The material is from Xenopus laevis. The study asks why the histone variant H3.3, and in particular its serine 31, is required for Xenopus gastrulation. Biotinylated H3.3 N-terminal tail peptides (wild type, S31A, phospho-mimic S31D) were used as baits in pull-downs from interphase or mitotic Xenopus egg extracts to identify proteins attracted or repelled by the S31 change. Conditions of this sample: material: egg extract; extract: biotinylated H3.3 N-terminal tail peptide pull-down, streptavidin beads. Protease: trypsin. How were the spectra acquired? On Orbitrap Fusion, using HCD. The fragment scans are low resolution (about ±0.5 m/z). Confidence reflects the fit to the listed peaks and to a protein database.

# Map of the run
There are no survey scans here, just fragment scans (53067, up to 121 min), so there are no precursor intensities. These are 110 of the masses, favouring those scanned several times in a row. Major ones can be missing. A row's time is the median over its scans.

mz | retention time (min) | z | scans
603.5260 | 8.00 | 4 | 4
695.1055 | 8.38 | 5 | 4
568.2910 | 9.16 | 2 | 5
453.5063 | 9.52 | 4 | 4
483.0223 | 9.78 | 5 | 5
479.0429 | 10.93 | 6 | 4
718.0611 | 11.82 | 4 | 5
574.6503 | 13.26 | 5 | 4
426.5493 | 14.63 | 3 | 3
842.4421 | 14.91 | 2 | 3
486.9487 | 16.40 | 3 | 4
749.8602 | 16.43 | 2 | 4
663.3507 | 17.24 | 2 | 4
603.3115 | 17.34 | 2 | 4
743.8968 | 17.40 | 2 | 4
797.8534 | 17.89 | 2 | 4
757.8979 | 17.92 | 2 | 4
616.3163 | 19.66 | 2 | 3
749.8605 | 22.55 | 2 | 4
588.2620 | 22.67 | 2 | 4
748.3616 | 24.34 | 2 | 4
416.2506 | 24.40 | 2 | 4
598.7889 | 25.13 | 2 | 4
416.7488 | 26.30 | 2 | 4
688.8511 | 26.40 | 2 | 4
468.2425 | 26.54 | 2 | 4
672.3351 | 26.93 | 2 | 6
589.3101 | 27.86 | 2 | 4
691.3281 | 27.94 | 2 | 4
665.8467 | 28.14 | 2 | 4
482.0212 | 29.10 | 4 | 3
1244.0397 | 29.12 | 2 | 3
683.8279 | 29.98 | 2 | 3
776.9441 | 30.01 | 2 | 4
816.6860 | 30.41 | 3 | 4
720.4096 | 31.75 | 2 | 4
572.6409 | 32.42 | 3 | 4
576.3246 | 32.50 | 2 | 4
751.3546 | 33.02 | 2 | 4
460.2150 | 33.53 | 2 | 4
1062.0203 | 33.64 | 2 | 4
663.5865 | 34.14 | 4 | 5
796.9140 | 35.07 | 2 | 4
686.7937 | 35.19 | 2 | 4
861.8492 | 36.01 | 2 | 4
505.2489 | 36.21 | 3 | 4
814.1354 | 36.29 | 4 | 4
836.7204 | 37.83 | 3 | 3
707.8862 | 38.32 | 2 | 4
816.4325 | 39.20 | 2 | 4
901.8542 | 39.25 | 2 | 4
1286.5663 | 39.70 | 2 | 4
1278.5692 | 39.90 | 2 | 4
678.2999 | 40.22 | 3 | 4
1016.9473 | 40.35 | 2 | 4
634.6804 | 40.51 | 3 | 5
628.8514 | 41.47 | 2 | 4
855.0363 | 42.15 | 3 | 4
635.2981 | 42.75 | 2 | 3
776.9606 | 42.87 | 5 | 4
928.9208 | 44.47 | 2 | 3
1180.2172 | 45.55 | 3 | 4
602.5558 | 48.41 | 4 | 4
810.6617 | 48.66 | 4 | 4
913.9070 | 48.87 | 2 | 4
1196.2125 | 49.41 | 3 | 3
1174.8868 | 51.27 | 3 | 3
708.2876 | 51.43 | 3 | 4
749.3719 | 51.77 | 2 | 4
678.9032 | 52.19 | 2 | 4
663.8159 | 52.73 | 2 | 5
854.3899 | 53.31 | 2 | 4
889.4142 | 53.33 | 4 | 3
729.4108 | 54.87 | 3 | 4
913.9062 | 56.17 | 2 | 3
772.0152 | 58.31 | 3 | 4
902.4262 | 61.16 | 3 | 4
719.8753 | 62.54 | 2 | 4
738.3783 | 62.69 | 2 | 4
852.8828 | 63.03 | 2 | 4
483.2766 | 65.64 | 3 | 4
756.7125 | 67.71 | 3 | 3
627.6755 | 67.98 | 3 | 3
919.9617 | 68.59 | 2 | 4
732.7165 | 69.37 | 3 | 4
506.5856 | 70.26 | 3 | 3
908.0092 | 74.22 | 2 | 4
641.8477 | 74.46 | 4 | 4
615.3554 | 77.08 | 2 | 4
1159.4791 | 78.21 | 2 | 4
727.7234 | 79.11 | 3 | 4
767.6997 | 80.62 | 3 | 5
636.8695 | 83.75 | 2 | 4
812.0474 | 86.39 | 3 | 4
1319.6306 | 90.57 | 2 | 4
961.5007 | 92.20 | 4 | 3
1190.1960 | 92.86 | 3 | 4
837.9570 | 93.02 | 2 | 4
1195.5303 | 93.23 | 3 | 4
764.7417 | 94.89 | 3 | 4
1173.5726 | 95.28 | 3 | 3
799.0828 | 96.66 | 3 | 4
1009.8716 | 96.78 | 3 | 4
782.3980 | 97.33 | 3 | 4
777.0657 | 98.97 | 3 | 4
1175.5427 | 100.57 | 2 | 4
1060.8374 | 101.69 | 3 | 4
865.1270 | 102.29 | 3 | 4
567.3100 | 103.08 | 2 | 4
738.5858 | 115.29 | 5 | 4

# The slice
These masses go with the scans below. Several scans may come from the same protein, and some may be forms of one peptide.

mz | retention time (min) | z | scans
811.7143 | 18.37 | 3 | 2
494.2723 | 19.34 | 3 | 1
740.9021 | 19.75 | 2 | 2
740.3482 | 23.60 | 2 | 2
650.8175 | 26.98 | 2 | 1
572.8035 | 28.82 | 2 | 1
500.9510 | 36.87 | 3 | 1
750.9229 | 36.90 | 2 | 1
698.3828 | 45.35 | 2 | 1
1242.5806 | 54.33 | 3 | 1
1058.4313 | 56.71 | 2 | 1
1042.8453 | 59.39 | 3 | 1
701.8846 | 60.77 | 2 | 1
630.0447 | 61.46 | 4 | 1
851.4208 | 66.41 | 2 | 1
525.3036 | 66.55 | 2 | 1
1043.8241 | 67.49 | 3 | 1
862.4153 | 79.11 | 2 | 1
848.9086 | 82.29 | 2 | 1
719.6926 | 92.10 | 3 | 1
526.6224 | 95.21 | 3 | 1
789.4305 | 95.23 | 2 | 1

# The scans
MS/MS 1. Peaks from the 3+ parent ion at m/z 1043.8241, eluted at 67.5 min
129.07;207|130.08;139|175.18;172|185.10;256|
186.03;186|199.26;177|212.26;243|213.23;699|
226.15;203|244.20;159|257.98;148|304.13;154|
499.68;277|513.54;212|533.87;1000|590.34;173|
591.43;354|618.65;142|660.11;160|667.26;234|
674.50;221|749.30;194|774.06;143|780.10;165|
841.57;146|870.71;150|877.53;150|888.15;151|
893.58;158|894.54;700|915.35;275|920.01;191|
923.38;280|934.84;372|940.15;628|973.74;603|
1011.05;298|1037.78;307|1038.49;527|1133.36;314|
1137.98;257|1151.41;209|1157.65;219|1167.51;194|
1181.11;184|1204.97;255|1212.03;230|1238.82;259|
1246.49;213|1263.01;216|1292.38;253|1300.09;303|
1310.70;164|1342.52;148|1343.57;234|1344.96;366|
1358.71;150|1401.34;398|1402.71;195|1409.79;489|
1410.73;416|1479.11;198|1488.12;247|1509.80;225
What each peak is: 175.18 (y_1 +R); 304.13 (y_4++ +YIR); 533.87 (y_8++); 591.43 (y_9++ +D); 1310.70 (y_10 +E); 1238.82 (y_20++); 1409.79 (y_23++ +PNM); 940.15 (y_23+++); 1011.05 (y_25+++ +IV); 213.23 (b_2 +VI); 1157.65 (b_10); 1133.36 (b_20++); 185.10 (a_2); 590.34 (y_4-NH3 or y_14-H2O+++); 1343.57 (b_12 or b_23++); 1037.78 (p-H2O+++)
Matches:
- VIVPNMEFRAADEEAFEDNSEEYIRR (90%)
Protein: Exportin-2 (cse1l, Q6GMY9)

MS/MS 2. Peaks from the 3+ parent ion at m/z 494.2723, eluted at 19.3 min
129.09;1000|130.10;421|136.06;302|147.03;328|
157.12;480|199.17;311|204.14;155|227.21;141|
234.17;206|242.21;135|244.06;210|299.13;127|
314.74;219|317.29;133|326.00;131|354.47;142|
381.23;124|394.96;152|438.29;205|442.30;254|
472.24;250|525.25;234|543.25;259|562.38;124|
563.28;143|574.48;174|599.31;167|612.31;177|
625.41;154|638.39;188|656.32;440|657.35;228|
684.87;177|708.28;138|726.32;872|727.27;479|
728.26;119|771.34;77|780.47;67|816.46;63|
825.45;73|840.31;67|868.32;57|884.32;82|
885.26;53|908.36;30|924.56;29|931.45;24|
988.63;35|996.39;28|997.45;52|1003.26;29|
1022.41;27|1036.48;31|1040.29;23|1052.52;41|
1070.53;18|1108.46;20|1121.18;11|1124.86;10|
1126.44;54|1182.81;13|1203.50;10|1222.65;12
What each peak is: 147.03 (y_1 +K); 234.17 (y_2 +S); 381.23 (y_3 +F); 438.29 (y_4 +G); 525.25 (y_5 +S); 612.31 (y_6 +S); 726.32 (y_8 +GG); 825.45 (y_9 +V); 442.30 (b_4); 543.25 (b_5 +T); 656.32 (b_6 +L); 129.09 (y_1-H2O); 708.28 (y_8-H2O); 1022.41 (y_11-NH3); 638.39 (b_6-H2O); 157.12 (a_2); 657.35 (b_6 isotope); 727.27 (y_8 isotope)
Matches:
- ALKETLVGGSSGFSK (99%)
Protein: Histone-binding protein N1/N2 (P06180)

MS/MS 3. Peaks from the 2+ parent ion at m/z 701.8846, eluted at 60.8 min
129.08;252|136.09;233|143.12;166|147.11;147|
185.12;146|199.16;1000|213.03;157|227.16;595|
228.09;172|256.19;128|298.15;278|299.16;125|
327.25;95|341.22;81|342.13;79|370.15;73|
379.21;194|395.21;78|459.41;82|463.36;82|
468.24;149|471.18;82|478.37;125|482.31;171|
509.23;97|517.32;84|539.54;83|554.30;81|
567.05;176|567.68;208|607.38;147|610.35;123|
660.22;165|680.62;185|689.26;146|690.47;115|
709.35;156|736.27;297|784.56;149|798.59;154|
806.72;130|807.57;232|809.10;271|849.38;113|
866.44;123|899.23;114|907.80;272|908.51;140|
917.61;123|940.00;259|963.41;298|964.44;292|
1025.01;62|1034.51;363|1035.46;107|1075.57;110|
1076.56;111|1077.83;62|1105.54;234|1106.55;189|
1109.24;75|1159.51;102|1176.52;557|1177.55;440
What each peak is: 147.11 (y_1 +K); 379.21 (y_3 +TM); 478.37 (y_4 +V); 607.38 (y_5 +E); 736.27 (y_6 +E); 849.38 (y_7 +L); 963.41 (y_8 +N); 482.31 (y_8++); 1034.51 (y_9 +A); 1105.54 (y_10 +A); 1176.52 (y_11 +A); 227.16 (b_2 +LL); 298.15 (b_3 +A); 554.30 (b_6 +AAN); 129.08 (y_1-H2O); 1159.51 (y_11-NH3); 908.51 (b_9-NH3); 199.16 (a_2); 341.22 (a_4); 1035.46 (y_9 isotope); 1106.55 (y_10 isotope); 1177.55 (y_11 isotope)
Matches:
- LLAAANLEEVTMK (99%)
Protein: Protein DEK (dek.L, Q2KHP5)

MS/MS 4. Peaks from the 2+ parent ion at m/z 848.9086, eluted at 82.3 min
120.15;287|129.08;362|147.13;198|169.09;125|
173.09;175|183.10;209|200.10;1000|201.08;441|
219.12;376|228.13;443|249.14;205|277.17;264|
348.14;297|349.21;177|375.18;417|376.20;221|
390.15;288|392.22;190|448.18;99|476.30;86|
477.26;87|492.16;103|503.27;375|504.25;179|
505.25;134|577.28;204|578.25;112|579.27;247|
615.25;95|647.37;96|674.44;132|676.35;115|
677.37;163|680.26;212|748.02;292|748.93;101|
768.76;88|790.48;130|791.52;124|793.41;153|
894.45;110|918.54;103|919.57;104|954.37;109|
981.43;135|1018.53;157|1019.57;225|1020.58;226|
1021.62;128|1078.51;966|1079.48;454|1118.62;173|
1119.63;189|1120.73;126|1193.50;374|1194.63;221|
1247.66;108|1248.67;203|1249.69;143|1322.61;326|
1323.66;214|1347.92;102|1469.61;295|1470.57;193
What each peak is: 147.13 (y_1 +K); 492.16 (y_4 +ICE); 579.27 (y_5 +S); 680.26 (y_6 +T); 793.41 (y_7 +L); 894.45 (y_8 +T); 981.43 (y_9 +S); 1078.51 (y_10 +P); 1193.50 (y_11 +D); 1322.61 (y_12 +E); 1469.61 (y_13 +F); 228.13 (b_2 +NL); 375.18 (b_3 +F); 504.25 (b_4 +E); 1118.62 (b_10); 129.08 (y_1-H2O); 200.10 (a_2); 476.30 (a_4); 120.15 (imm F); 1079.48 (y_10 isotope); 1194.63 (y_11 isotope); 1323.66 (y_12 isotope); 1470.57 (y_13 isotope)
Matches:
- NLFEDPSTLTSICEK (99%)
Protein: Exportin-2 (cse1l, Q6GMY9)

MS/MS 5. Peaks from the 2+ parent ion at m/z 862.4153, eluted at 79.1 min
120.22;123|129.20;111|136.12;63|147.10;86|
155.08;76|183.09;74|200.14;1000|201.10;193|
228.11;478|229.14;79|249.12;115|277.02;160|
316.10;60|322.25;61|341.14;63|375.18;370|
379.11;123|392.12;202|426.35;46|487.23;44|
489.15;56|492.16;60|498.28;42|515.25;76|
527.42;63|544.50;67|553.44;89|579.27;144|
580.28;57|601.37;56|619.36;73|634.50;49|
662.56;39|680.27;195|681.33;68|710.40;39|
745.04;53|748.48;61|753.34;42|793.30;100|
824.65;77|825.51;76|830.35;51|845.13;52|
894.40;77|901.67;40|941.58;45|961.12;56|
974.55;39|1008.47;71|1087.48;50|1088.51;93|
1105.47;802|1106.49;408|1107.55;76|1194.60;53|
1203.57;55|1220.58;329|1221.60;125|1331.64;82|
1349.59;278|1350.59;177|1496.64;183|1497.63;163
What each peak is: 147.10 (y_1 +K); 379.11 (y_3 +CE); 492.16 (y_4 +I); 579.27 (y_5 +S); 680.27 (y_6 +T); 793.30 (y_7 +L); 894.40 (y_8 +T); 1008.47 (y_9 +N); 1105.47 (y_10 +P); 553.44 (y_10++); 1220.58 (y_11 +D); 1349.59 (y_12 +E); 1496.64 (y_13 +F); 228.11 (b_2 +NL); 375.18 (b_3 +F); 619.36 (b_5 +ED); 830.35 (b_7 +PN); 129.20 (y_1-H2O); 1087.48 (y_10-H2O); 1088.51 (y_10-NH3); 1203.57 (y_11-NH3); 1331.64 (y_12-H2O); 487.23 (b_4-NH3); 601.37 (b_5-H2O); 200.14 (a_2); 120.22 (imm F); 580.28 (y_5 isotope); 681.33 (y_6 isotope); 1106.49 (y_10 isotope); 1221.60 (y_11 isotope); 1350.59 (y_12 isotope); 1497.63 (y_13 isotope)
Matches:
- NLFEDPNTLTSICEK (99%)
Protein: a variant or close relative of Exportin-2 (cse1l, Q6GMY9)

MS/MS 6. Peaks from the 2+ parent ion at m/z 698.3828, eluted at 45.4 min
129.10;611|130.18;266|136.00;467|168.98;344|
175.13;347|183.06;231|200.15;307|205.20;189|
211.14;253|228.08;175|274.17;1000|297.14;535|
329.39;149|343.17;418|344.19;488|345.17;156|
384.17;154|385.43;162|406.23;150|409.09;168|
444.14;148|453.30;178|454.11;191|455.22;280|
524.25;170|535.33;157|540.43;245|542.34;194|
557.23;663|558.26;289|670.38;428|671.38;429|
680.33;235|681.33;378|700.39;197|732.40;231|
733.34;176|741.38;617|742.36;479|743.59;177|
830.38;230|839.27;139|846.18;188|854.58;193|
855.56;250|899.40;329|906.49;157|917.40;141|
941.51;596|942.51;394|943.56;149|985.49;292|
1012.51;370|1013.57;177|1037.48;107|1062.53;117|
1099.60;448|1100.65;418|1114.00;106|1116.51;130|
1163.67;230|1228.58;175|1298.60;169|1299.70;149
What each peak is: 175.13 (y_1 +R); 274.17 (y_2 +V); 557.23 (y_5 +PAD); 670.38 (y_6 +L); 741.38 (y_7 +A); 854.58 (y_8 +L); 941.51 (y_9 +S); 1012.51 (y_10 +A); 1099.60 (y_11 +S); 1298.60 (y_13 +AQ); 168.98 (b_2 +PA); 297.14 (b_3 +Q); 384.17 (b_4 +S); 455.22 (b_5 +A); 542.34 (b_6 +S); 524.25 (b_6-H2O); 558.26 (y_5 isotope); 942.51 (y_9 isotope); 1013.57 (y_10 isotope); 1299.70 (y_13 isotope)
Matches:
- PAQSASLALPADVR (99%)
Protein: a variant or close relative of DNA (cytosine-5)-methyltransferase (dnmt1, Q6GQH0)

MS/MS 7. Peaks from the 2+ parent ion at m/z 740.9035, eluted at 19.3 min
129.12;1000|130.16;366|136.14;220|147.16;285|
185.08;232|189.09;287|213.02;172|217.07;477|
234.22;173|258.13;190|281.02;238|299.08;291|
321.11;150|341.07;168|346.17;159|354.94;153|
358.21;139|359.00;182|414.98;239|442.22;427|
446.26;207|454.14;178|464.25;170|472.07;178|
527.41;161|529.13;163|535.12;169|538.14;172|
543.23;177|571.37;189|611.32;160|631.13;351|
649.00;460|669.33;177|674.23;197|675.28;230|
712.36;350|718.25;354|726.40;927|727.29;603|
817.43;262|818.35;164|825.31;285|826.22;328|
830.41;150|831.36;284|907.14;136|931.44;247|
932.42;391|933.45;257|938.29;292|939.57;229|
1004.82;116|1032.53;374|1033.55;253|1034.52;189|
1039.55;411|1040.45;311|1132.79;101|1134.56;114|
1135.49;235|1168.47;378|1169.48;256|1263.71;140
The same neutral mass as scan 2, in a different charge state and at about the same time. Recurring here: that scan's b_4, b_5, y_1, y_2, y_8 and y_9.
What each peak is: 147.16 (y_1 +K); 234.22 (y_2 +S); 669.33 (y_7); 726.40 (y_8 +G); 825.31 (y_9 +V); 1039.55 (y_11 +TL); 1168.47 (y_12 +E); 649.00 (y_13++ +K); 185.08 (b_2 +AL); 442.22 (b_4 +KE); 543.23 (b_5 +T); 129.12 (y_1-H2O); 939.57 (b_10-NH3); 938.29 (y_10 or b_10-H2O); 1040.45 (y_11 isotope); 1169.48 (y_12 isotope)
Matches:
- ALKETLVGGSSGFSK (99%)
Protein: Histone-binding protein N1/N2 (P06180)

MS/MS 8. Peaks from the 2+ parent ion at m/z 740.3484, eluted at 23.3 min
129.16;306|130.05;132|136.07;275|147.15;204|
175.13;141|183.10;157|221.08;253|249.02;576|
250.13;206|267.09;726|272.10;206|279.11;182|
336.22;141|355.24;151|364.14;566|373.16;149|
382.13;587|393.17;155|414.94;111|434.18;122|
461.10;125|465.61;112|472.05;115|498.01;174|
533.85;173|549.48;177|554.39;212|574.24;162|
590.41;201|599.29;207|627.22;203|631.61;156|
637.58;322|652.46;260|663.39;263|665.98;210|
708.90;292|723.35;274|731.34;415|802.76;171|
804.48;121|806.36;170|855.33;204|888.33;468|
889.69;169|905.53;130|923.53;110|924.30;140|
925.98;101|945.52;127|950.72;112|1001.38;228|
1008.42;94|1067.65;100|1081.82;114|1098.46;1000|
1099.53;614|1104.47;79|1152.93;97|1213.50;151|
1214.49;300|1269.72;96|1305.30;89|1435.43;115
What each peak is: 147.15 (y_1 +K); 472.05 (y_4 +NNP); 888.33 (y_8); 1001.38 (y_9 +I); 1098.46 (y_10 +P); 1213.50 (y_11 +D); 267.09 (b_2 +EH); 382.13 (b_3 +D); 1008.42 (b_9); 129.16 (y_1-H2O); 249.02 (b_2-H2O); 364.14 (b_3-H2O); 461.10 (b_4-H2O); 574.24 (b_5-H2O); 1104.47 (b_10-H2O); 731.34 (p-H2O++); 1099.53 (y_10 isotope)
Matches:
- EHDPIGEMVNNPK (99%)
Protein: Exportin-2 (cse1l, Q6GMY9)

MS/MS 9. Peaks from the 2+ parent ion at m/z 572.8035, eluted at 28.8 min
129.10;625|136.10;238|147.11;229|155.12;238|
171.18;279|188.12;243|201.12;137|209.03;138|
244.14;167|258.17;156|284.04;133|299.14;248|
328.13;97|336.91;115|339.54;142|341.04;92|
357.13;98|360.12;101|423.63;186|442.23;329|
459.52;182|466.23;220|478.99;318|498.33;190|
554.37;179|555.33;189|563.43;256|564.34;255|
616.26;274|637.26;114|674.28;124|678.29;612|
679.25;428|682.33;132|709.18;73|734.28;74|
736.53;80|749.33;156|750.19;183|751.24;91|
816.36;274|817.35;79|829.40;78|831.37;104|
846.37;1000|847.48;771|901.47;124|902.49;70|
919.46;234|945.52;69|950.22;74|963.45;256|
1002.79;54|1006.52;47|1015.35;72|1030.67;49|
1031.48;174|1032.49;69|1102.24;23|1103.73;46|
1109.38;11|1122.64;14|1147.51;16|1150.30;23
What each peak is: 147.11 (y_1 +K); 466.23 (y_4 +FTA); 678.29 (y_6 +PD); 749.33 (y_7 +A); 846.37 (y_8 +P); 423.63 (y_8++); 1031.48 (y_10 +GQ); 171.18 (b_2 +IG); 299.14 (b_3 +Q); 129.10 (y_1-H2O); 201.12 (y_2-NH3); 829.40 (y_8-NH3); 1032.49 (y_10 isotope)
Matches:
- IGQPAPDFTAK (99%)
Protein: thioredoxin-dependent peroxiredoxin (prdx1.L, Q6IND2)

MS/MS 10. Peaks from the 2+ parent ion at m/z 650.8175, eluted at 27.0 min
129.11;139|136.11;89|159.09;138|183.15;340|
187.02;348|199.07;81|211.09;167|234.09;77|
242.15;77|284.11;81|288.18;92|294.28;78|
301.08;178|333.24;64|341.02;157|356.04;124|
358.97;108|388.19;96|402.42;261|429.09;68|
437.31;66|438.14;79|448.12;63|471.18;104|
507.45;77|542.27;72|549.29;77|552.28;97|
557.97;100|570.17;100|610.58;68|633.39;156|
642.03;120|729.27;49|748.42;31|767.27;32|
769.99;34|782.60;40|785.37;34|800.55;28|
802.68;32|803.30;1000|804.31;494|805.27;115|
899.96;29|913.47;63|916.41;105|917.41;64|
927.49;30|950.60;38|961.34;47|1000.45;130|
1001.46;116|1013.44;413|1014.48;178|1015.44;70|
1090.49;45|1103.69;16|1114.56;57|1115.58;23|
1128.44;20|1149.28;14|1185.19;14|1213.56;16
What each peak is: 234.09 (y_2 +SK); 333.24 (y_3 +V); 448.12 (y_4 +D); 803.30 (y_7 +PEE); 402.42 (y_7++); 916.41 (y_8 +L); 1013.44 (y_9 +P); 507.45 (y_9++); 1114.56 (y_10 +T); 557.97 (y_10++); 187.02 (b_2 +GE); 288.18 (b_3 +T); 129.11 (y_1-H2O); 785.37 (y_7-H2O); 159.09 (a_2); 642.03 (p-H2O++); 804.31 (y_7 isotope); 917.41 (y_8 isotope); 1014.48 (y_9 isotope); 1115.58 (y_10 isotope)
Matches:
- GETPLPEEDVSK (99%)
Protein: Eukaryotic translation initiation factor 3 subunit H (EIF3H, A0A974CPR7)

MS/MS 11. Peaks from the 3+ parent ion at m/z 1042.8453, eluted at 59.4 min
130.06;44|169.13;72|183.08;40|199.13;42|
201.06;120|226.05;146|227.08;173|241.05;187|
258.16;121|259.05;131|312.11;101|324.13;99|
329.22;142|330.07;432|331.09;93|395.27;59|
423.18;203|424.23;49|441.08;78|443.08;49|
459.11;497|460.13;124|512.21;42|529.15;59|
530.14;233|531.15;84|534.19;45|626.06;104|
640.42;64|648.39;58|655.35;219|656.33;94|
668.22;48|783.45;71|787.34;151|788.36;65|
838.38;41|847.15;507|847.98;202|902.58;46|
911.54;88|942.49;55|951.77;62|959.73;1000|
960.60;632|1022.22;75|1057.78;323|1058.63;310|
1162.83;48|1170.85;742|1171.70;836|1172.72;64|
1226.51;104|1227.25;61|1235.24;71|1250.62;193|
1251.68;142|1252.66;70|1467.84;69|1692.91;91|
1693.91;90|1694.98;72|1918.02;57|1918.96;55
What each peak is: 655.35 (y_7); 783.45 (y_8 +K); 911.54 (y_9 +Q); 1250.62 (y_12 +PEI); 626.06 (y_12++); 1692.91 (y_16); 847.15 (y_16++); 1918.02 (y_18 +PQ); 959.73 (y_18++); 1057.78 (y_20++ +PV); 1170.85 (y_22++ +PE); 1235.24 (y_23++ +E); 130.06 (b_1 +[+42.0106]-S); 259.05 (b_2 +E); 330.07 (b_3 +A); 459.11 (b_4 +E); 530.14 (b_5 +A); 787.34 (b_7 +QE); 241.05 (b_2-H2O); 312.11 (b_3-H2O); 441.08 (b_4-H2O); 512.21 (b_5-H2O); 1467.84 (b_28-H2O++); 1226.51 (y_23-NH3++ or y_23-H2O++); 460.13 (b_4 isotope); 531.15 (b_5 isotope); 656.33 (y_7 isotope); 788.36 (b_7 isotope); 1251.68 (y_12 isotope); 1693.91 (y_16 isotope); 1918.96 (y_18 isotope)
Matches:
- [+42.0106]-SEAEAQEPEPVPQPESEPEIQKPGIAAAR (99%)
Protein: Y-box-binding protein 2-A (ybx2-a, P21574)

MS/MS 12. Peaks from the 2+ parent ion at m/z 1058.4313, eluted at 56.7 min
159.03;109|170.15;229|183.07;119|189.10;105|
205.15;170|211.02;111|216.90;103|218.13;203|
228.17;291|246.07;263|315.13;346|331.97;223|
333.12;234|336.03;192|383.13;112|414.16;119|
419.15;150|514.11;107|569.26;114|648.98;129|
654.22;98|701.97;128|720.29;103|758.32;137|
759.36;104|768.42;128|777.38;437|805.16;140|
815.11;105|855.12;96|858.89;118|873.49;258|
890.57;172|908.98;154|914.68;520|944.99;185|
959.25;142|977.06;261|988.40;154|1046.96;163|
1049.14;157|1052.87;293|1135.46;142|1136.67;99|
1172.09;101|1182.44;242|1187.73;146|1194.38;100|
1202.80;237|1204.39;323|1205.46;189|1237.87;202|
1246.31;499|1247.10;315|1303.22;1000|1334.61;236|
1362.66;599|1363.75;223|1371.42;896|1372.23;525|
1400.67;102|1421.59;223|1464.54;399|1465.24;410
What each peak is: 205.15 (y_1 +W); 336.03 (y_2 +M); 815.11 (y_14++); 944.99 (y_16++ +PY); 228.17 (b_2 +LN); 758.32 (b_6); 873.49 (b_7 +D); 988.40 (b_8 +D); 1204.39 (b_10 +TD); 1362.66 (b_12 +SA); 211.02 (b_2-NH3); 159.03 (imm W); 1205.46 (b_10 isotope); 1363.75 (b_12 isotope)
Matches:
- LNPYRNDDTDSASTDDMW (99%)
Protein: Protein phosphatase 1A (ppm1a.S, Q8AVG2)

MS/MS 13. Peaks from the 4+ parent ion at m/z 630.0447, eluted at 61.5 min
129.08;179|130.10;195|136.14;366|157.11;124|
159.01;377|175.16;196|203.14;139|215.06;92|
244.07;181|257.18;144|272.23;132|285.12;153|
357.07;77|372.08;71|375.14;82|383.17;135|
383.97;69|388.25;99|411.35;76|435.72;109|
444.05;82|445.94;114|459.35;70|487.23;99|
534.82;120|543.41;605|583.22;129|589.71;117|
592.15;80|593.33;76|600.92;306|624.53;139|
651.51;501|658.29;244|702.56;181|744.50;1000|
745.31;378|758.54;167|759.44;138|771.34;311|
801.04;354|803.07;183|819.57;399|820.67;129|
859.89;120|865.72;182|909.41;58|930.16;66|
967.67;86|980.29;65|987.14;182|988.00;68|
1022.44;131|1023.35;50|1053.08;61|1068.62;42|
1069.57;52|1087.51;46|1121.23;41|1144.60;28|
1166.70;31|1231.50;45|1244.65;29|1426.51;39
What each peak is: 175.16 (y_1 +R); 383.17 (y_3 +AH); 583.22 (y_5 +AE); 543.41 (y_9++); 600.92 (y_10++ +D); 651.51 (y_11++ +T); 744.50 (y_12++ +W); 801.04 (y_13++ +I); 865.72 (y_14++ +E); 930.16 (y_15++ +E); 987.14 (y_16++ +N); 1022.44 (y_17++ +A); 459.35 (b_8++); 771.34 (b_7-NH3); 203.14 (a_2); 159.01 (imm W)
Matches:
- VMDQANEEIWTDFRQAAEAHR (99%)
Protein: Methionine aminopeptidase 2 (METAP2, A0A974DBE3)

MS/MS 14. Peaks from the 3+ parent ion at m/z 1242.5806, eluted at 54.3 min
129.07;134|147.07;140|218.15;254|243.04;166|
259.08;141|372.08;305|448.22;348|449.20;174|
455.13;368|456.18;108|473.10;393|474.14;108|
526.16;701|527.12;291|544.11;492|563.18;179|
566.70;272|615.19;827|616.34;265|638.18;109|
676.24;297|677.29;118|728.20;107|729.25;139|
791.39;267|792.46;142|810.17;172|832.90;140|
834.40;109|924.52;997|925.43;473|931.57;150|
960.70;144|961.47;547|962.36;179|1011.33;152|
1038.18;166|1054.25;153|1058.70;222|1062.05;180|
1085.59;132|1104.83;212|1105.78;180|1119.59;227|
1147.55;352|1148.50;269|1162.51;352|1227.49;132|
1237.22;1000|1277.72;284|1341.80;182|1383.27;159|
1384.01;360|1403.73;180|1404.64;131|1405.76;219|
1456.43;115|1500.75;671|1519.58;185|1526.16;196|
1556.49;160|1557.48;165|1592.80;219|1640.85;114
What each peak is: 147.07 (y_1 +K); 218.15 (y_2 +A); 448.22 (y_4 +TE); 563.18 (y_5 +D); 676.24 (y_6 +I); 791.39 (y_7 +D); 961.47 (y_9 +GI); 1147.55 (y_11 +AD); 1404.64 (y_13 +EK); 924.52 (y_18++); 1054.25 (y_21++ +STA); 1104.83 (y_22++ +T); 1162.51 (y_23++ +D); 1405.76 (y_27++); 1456.43 (y_28++ +T); 1556.49 (y_30++ +LS); 1038.18 (y_30+++); 243.04 (b_2 +[+42.0106]-AE); 372.08 (b_3 +E); 473.10 (b_4 +T); 544.11 (b_5 +A); 615.19 (b_6 +A); 728.20 (b_7 +L); 1403.73 (b_13); 1383.27 (b_27++); 1526.16 (b_30++ +GID); 129.07 (y_1-H2O); 455.13 (b_4-H2O); 526.16 (b_5-H2O); 456.18 (b_4-H2O isotope); 474.14 (b_4 isotope); 527.12 (b_5-H2O isotope); 616.34 (b_6 isotope); 677.29 (y_6 isotope); 792.46 (y_7 isotope); 962.36 (y_9 isotope); 1148.50 (y_11 isotope)
Matches:
- [+42.0106]-AEETAALSTEKTEDTSTAPSTSAEKADGIDIDTEAK (99%)
Protein: Histone-binding protein N1/N2 (P06180)

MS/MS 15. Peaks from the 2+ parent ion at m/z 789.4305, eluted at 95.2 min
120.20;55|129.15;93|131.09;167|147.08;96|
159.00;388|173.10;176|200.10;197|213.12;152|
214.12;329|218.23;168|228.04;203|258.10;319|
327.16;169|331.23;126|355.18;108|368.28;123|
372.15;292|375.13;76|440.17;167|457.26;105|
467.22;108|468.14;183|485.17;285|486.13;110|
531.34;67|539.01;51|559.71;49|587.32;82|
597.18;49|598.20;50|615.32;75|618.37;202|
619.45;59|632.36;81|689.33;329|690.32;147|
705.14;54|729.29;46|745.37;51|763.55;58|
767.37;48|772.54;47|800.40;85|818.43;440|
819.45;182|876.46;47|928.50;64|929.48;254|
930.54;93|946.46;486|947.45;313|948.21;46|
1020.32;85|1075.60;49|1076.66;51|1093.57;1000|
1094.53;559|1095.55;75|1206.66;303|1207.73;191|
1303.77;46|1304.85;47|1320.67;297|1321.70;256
What each peak is: 147.08 (y_1 +K); 218.23 (y_2 +A); 331.23 (y_3 +L); 531.34 (y_5 +SL); 618.37 (y_6 +S); 689.33 (y_7 +A); 818.43 (y_8 +E); 946.46 (y_9 +Q); 1093.57 (y_10 +F); 1206.66 (y_11 +L); 1320.67 (y_12 +N); 159.00 (b_2 +SA); 258.10 (b_3 +V); 372.15 (b_4 +N); 485.17 (b_5 +L); 632.36 (b_6 +F); 129.15 (y_1-H2O); 200.10 (y_2-H2O); 800.40 (y_8-H2O); 928.50 (y_9-H2O); 929.48 (y_9-NH3); 1075.60 (y_10-H2O); 1076.66 (y_10-NH3); 1303.77 (y_12-NH3); 355.18 (b_4-NH3); 467.22 (b_5-H2O); 468.14 (b_5-NH3); 615.32 (b_6-NH3); 131.09 (a_2); 457.26 (a_5); 120.20 (imm F); 486.13 (b_5 isotope); 619.45 (y_6 isotope); 690.32 (y_7 isotope); 819.45 (y_8 isotope); 930.54 (y_9-NH3 isotope); 947.45 (y_9 isotope); 1094.53 (y_10 isotope); 1207.73 (y_11 isotope); 1304.85 (y_12-NH3 isotope); 1321.70 (y_12 isotope)
Matches:
- SAVNLFQEASSLLAK (99%)
Protein: Histone-binding protein N1/N2 (P06180)

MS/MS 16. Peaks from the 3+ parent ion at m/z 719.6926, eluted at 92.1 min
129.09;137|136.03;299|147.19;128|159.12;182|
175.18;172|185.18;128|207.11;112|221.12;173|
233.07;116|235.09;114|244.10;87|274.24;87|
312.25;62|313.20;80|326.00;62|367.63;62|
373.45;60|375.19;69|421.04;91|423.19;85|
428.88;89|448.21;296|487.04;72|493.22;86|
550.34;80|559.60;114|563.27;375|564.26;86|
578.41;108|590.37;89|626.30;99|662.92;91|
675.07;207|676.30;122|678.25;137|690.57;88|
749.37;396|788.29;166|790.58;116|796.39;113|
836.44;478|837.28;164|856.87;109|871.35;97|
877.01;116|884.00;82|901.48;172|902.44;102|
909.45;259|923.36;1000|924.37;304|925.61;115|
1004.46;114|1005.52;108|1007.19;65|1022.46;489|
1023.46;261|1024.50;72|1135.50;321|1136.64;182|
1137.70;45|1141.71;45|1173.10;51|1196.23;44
What each peak is: 175.18 (y_1 +R); 274.24 (y_2 +V); 448.21 (y_4 +SS); 563.27 (y_5 +D); 749.37 (y_6 +W); 375.19 (y_6++); 836.44 (y_7 +S); 923.36 (y_8 +S); 856.87 (y_15++); 235.09 (b_2 +FS); 909.45 (b_8); 207.11 (a_2); 1004.46 (b_9-H2O or y_9-H2O); 1022.46 (y_9 or b_9); 1135.50 (y_10 or b_10); 159.12 (imm W); 564.26 (y_5 isotope); 837.28 (y_7 isotope); 924.37 (y_8 isotope)
Matches:
- FSPNTSQFLLVSSWDSSVR (99%)
Protein: Mitotic checkpoint protein BUB3 (bub3, Q9YGY3)

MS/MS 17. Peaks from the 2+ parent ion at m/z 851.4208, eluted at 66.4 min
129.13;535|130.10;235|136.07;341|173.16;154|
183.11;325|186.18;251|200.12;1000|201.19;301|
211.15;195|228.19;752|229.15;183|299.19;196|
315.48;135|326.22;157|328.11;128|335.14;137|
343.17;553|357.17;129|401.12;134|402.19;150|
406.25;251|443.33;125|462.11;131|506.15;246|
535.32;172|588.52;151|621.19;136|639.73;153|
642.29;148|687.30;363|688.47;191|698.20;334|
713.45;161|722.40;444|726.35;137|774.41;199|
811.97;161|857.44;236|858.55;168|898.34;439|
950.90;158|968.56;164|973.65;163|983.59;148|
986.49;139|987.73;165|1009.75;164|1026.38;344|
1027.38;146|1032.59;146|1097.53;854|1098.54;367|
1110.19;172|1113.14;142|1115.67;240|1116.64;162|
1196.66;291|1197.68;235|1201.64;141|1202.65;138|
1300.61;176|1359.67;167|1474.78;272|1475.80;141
What each peak is: 335.14 (y_3 +STK); 406.25 (y_4 +A); 535.32 (y_5 +E); 698.20 (y_6 +Y); 898.34 (y_8 +SI); 1026.38 (y_9 +Q); 1097.53 (y_10 +A); 1196.66 (y_11 +V); 1359.67 (y_12 +Y); 1474.78 (y_13 +D); 228.19 (b_2 +NI); 343.17 (b_3 +D); 506.15 (b_4 +Y); 129.13 (y_1-H2O); 211.15 (b_2-NH3); 326.22 (b_3-NH3); 986.49 (b_9-H2O); 200.12 (a_2); 136.07 (imm Y); 1027.38 (y_9 isotope); 1098.54 (y_10 isotope); 1197.68 (y_11 isotope); 1475.80 (y_13 isotope)
Matches:
- NIDYVAQSIYEASTK (50%)
- NLDYVAQSIYEASTK (50%)
Protein: Aspartate aminotransferase (got1.S, Q7ZTK9)

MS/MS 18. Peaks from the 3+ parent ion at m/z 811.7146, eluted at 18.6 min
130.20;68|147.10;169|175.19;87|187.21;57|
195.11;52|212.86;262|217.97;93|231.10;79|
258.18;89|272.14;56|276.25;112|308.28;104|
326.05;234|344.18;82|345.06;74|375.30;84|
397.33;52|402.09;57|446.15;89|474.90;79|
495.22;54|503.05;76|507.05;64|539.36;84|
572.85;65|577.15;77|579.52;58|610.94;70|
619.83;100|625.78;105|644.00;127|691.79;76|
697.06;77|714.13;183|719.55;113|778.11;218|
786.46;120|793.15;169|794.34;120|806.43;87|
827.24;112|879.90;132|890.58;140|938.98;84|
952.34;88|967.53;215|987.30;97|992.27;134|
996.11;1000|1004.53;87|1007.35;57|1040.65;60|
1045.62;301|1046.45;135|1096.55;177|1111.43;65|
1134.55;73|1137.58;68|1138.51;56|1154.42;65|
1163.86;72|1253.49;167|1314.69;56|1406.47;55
What each peak is: 147.10 (y_1 +K); 276.25 (y_2 +E); 375.30 (y_3 +V); 446.15 (y_4 +A); 1154.42 (y_12); 938.98 (y_19++); 967.53 (y_20++ +G); 996.11 (y_21++ +G); 1045.62 (y_22++ +V); 231.10 (b_2 +ET); 344.18 (b_3 +L); 326.05 (b_3-H2O); 539.36 (b_6-H2O); 1004.53 (b_11-H2O)
Matches:
- ETLVGGSSGFSKEN[+0.9840]GSTSSSSAVEK (70%)
Protein: Histone-binding protein N1/N2 (P06180), if the peptide is right

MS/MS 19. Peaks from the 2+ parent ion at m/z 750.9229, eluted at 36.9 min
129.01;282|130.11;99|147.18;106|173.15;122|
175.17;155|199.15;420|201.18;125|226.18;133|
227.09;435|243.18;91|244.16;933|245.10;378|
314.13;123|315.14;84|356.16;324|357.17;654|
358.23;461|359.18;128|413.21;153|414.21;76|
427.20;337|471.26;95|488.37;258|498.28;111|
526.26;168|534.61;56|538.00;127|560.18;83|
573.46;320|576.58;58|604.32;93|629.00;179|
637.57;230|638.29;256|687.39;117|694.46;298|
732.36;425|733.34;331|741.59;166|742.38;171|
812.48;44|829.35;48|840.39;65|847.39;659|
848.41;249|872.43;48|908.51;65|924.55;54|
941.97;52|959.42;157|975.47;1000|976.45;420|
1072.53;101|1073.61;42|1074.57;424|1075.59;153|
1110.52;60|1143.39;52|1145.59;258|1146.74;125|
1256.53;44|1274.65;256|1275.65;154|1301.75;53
What each peak is: 175.17 (y_1 +R); 560.18 (y_5); 732.36 (y_7 +AT); 847.39 (y_8 +D); 975.47 (y_9 +K); 488.37 (y_9++); 1074.57 (y_10 +V); 538.00 (y_10++); 1145.59 (y_11 +A); 573.46 (y_11++); 1274.65 (y_12 +E); 638.29 (y_12++); 694.46 (y_13++ +L); 227.09 (b_2 +LL); 356.16 (b_3 +E); 427.20 (b_4 +A); 526.26 (b_5 +V); 840.39 (b_8 +KDA); 471.26 (b_9++ +T); 829.35 (y_8-H2O); 1256.53 (y_12-H2O); 629.00 (y_12-H2O++); 924.55 (b_9-NH3); 199.15 (a_2); 498.28 (a_5); 812.48 (a_8); 848.41 (y_8 isotope); 976.45 (y_9 isotope); 1075.59 (y_10 isotope); 1146.74 (y_11 isotope); 1275.65 (y_12 isotope)
Matches:
- LLEAVKDATNTGIR (99%)
Protein: Methionine aminopeptidase 2 (METAP2, A0A974DBE3)

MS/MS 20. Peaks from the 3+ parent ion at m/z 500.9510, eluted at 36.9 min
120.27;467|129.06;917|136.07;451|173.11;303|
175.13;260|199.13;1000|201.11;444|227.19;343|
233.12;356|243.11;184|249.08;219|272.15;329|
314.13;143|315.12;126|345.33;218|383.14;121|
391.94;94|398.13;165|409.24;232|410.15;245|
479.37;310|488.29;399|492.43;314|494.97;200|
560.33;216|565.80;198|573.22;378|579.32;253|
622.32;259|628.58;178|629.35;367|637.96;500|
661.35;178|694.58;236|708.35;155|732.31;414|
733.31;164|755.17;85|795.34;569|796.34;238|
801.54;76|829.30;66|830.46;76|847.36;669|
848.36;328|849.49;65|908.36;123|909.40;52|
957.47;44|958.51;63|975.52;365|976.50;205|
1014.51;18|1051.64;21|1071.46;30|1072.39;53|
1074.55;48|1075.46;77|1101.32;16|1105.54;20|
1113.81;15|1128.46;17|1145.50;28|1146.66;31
Same neutral mass as scan 19, in a different charge state and at about the same time. Recurring here: that scan's y_8, y_9, y_9++, y_10, y_11, y_11++, y_12++ and y_13++.
What each peak is: 175.13 (y_1 +R); 345.33 (y_3 +GI); 173.11 (y_3++); 560.33 (y_5 +NT); 661.35 (y_6 +T); 732.31 (y_7 +A); 847.36 (y_8 +D); 975.52 (y_9 +K); 488.29 (y_9++); 1074.55 (y_10 +V); 1145.50 (y_11 +A); 573.22 (y_11++); 637.96 (y_12++ +E); 694.58 (y_13++ +L); 227.19 (b_2 +LL); 830.46 (y_8-NH3); 957.47 (y_9-H2O); 958.51 (y_9-NH3); 409.24 (b_4-H2O); 199.13 (a_2); 494.97 (p-H2O+++); 733.31 (y_7 isotope); 848.36 (y_8 isotope); 976.50 (y_9 isotope)
Matches:
- LLEAVKDATNTGIR (99%)
Protein: Methionine aminopeptidase 2 (METAP2, A0A974DBE3)

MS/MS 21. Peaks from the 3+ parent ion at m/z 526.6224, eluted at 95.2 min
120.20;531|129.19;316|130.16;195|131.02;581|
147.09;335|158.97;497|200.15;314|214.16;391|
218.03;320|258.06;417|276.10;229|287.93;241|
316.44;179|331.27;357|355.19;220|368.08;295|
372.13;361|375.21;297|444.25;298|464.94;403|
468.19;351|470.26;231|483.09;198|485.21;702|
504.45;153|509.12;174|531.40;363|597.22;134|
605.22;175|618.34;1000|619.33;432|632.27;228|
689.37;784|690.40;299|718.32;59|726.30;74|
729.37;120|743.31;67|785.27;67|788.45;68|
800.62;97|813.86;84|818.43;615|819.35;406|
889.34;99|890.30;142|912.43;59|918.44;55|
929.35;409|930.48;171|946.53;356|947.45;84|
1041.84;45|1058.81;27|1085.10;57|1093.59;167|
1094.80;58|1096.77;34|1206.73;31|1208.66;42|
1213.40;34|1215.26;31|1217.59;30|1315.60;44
The same neutral mass as scan 15, at another charge and at about the same time. Shared peaks include that scan's y_3, y_5, y_6, y_7, y_8, y_9, y_10 and y_11.
What each peak is: 147.09 (y_1 +K); 218.03 (y_2 +A); 331.27 (y_3 +L); 444.25 (y_4 +L); 531.40 (y_5 +S); 618.34 (y_6 +S); 689.37 (y_7 +A); 818.43 (y_8 +E); 946.53 (y_9 +Q); 1093.59 (y_10 +F); 1206.73 (y_11 +L); 158.97 (b_2 +SA); 258.06 (b_3 +V); 372.13 (b_4 +N); 485.21 (b_5 +L); 632.27 (b_6 +F); 889.34 (b_8 +QE); 200.15 (y_2-H2O); 355.19 (b_4-NH3); 468.19 (b_5-NH3); 743.31 (b_7-NH3); 131.02 (a_2); 120.20 (imm F); 619.33 (y_6 isotope); 690.40 (y_7 isotope); 819.35 (y_8 isotope); 947.45 (y_9 isotope)
Matches:
- SAVNLFQEASSLLAK (99%)
Protein: Histone-binding protein N1/N2 (P06180)

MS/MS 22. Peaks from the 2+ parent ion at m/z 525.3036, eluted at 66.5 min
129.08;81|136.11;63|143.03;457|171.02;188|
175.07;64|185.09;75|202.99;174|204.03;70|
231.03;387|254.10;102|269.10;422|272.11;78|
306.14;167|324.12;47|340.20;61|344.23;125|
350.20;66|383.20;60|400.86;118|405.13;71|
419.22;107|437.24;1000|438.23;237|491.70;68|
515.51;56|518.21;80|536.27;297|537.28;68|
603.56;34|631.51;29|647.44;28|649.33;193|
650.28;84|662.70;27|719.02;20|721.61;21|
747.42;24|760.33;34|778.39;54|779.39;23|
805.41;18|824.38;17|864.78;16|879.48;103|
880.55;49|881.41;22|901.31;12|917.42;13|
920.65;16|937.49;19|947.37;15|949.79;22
What each peak is: 269.10 (y_2 +HL); 340.20 (y_3 +A); 437.24 (y_4 +P); 536.27 (y_5 +V); 649.33 (y_6 +L); 778.39 (y_7 +E); 879.48 (y_8 +T); 171.02 (b_2 +GI); 272.11 (b_3 +T); 419.22 (y_4-H2O); 518.21 (y_5-H2O); 760.33 (y_7-H2O); 254.10 (b_3-H2O); 383.20 (b_4-H2O); 143.03 (a_2); 438.23 (y_4 isotope); 537.28 (y_5 isotope); 650.28 (y_6 isotope); 779.39 (y_7 isotope); 880.55 (y_8 isotope)
Matches:
- GITELVPAHL (99%)
Protein: Dihydropteridine reductase (qdpr.L, Q52KN0)

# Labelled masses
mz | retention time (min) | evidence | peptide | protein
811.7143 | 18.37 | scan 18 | ETLVGGSSGFSKEN[+0.9840]GSTSSSSAVEK (uncertain) | Histone-binding protein N1/N2 (P06180), if the peptide is right
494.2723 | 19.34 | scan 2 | ALKETLVGGSSGFSK | Histone-binding protein N1/N2 (P06180)
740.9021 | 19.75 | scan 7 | ALKETLVGGSSGFSK | Histone-binding protein N1/N2 (P06180)
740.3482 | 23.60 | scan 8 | EHDPIGEMVNNPK | cse1l
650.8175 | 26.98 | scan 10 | GETPLPEEDVSK | EIF3H
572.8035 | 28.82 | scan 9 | IGQPAPDFTAK | prdx1.L
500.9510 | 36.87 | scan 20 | LLEAVKDATNTGIR | METAP2
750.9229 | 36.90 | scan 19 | LLEAVKDATNTGIR | METAP2
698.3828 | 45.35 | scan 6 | PAQSASLALPADVR | a variant or close relative of dnmt1
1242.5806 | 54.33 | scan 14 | [+42.0106]-AEETAALSTEKTEDTSTAPSTSAEKADGIDIDTEAK | Histone-binding protein N1/N2 (P06180)
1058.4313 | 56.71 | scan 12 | LNPYRNDDTDSASTDDMW | ppm1a.S
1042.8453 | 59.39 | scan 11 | [+42.0106]-SEAEAQEPEPVPQPESEPEIQKPGIAAAR | ybx2-a
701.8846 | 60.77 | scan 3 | LLAAANLEEVTMK | dek.L
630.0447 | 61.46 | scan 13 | VMDQANEEIWTDFRQAAEAHR | METAP2
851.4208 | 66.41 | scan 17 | NIDYVAQSIYEASTK (I or L uncertain) | got1.S
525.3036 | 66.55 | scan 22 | GITELVPAHL | qdpr.L
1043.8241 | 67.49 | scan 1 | VIVPNMEFRAADEEAFEDNSEEYIRR | cse1l
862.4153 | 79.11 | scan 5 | NLFEDPNTLTSICEK | a variant or close relative of cse1l
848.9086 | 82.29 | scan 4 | NLFEDPSTLTSICEK | cse1l
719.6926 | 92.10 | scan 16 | FSPNTSQFLLVSSWDSSVR | bub3
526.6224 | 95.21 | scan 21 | SAVNLFQEASSLLAK | Histone-binding protein N1/N2 (P06180)
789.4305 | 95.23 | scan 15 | SAVNLFQEASSLLAK | Histone-binding protein N1/N2 (P06180)

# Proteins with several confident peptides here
- Scans 1, 4, 5 and 8: 4 peptides of Exportin-2 (cse1l, Q6GMY9) or of its close relatives.
- Scans 2, 7, 14, 15 and 21: 3 peptides of Histone-binding protein N1/N2 (P06180). These scans cover residues 2-37, 54-68 and 485-499 of its 590 residues. Scan 18 may belong here too.
- Scans 13, 19 and 20: 2 peptides of Methionine aminopeptidase 2 (METAP2, A0A974DBE3). These scans cover residues 162-182 and 281-294 of its 483 residues.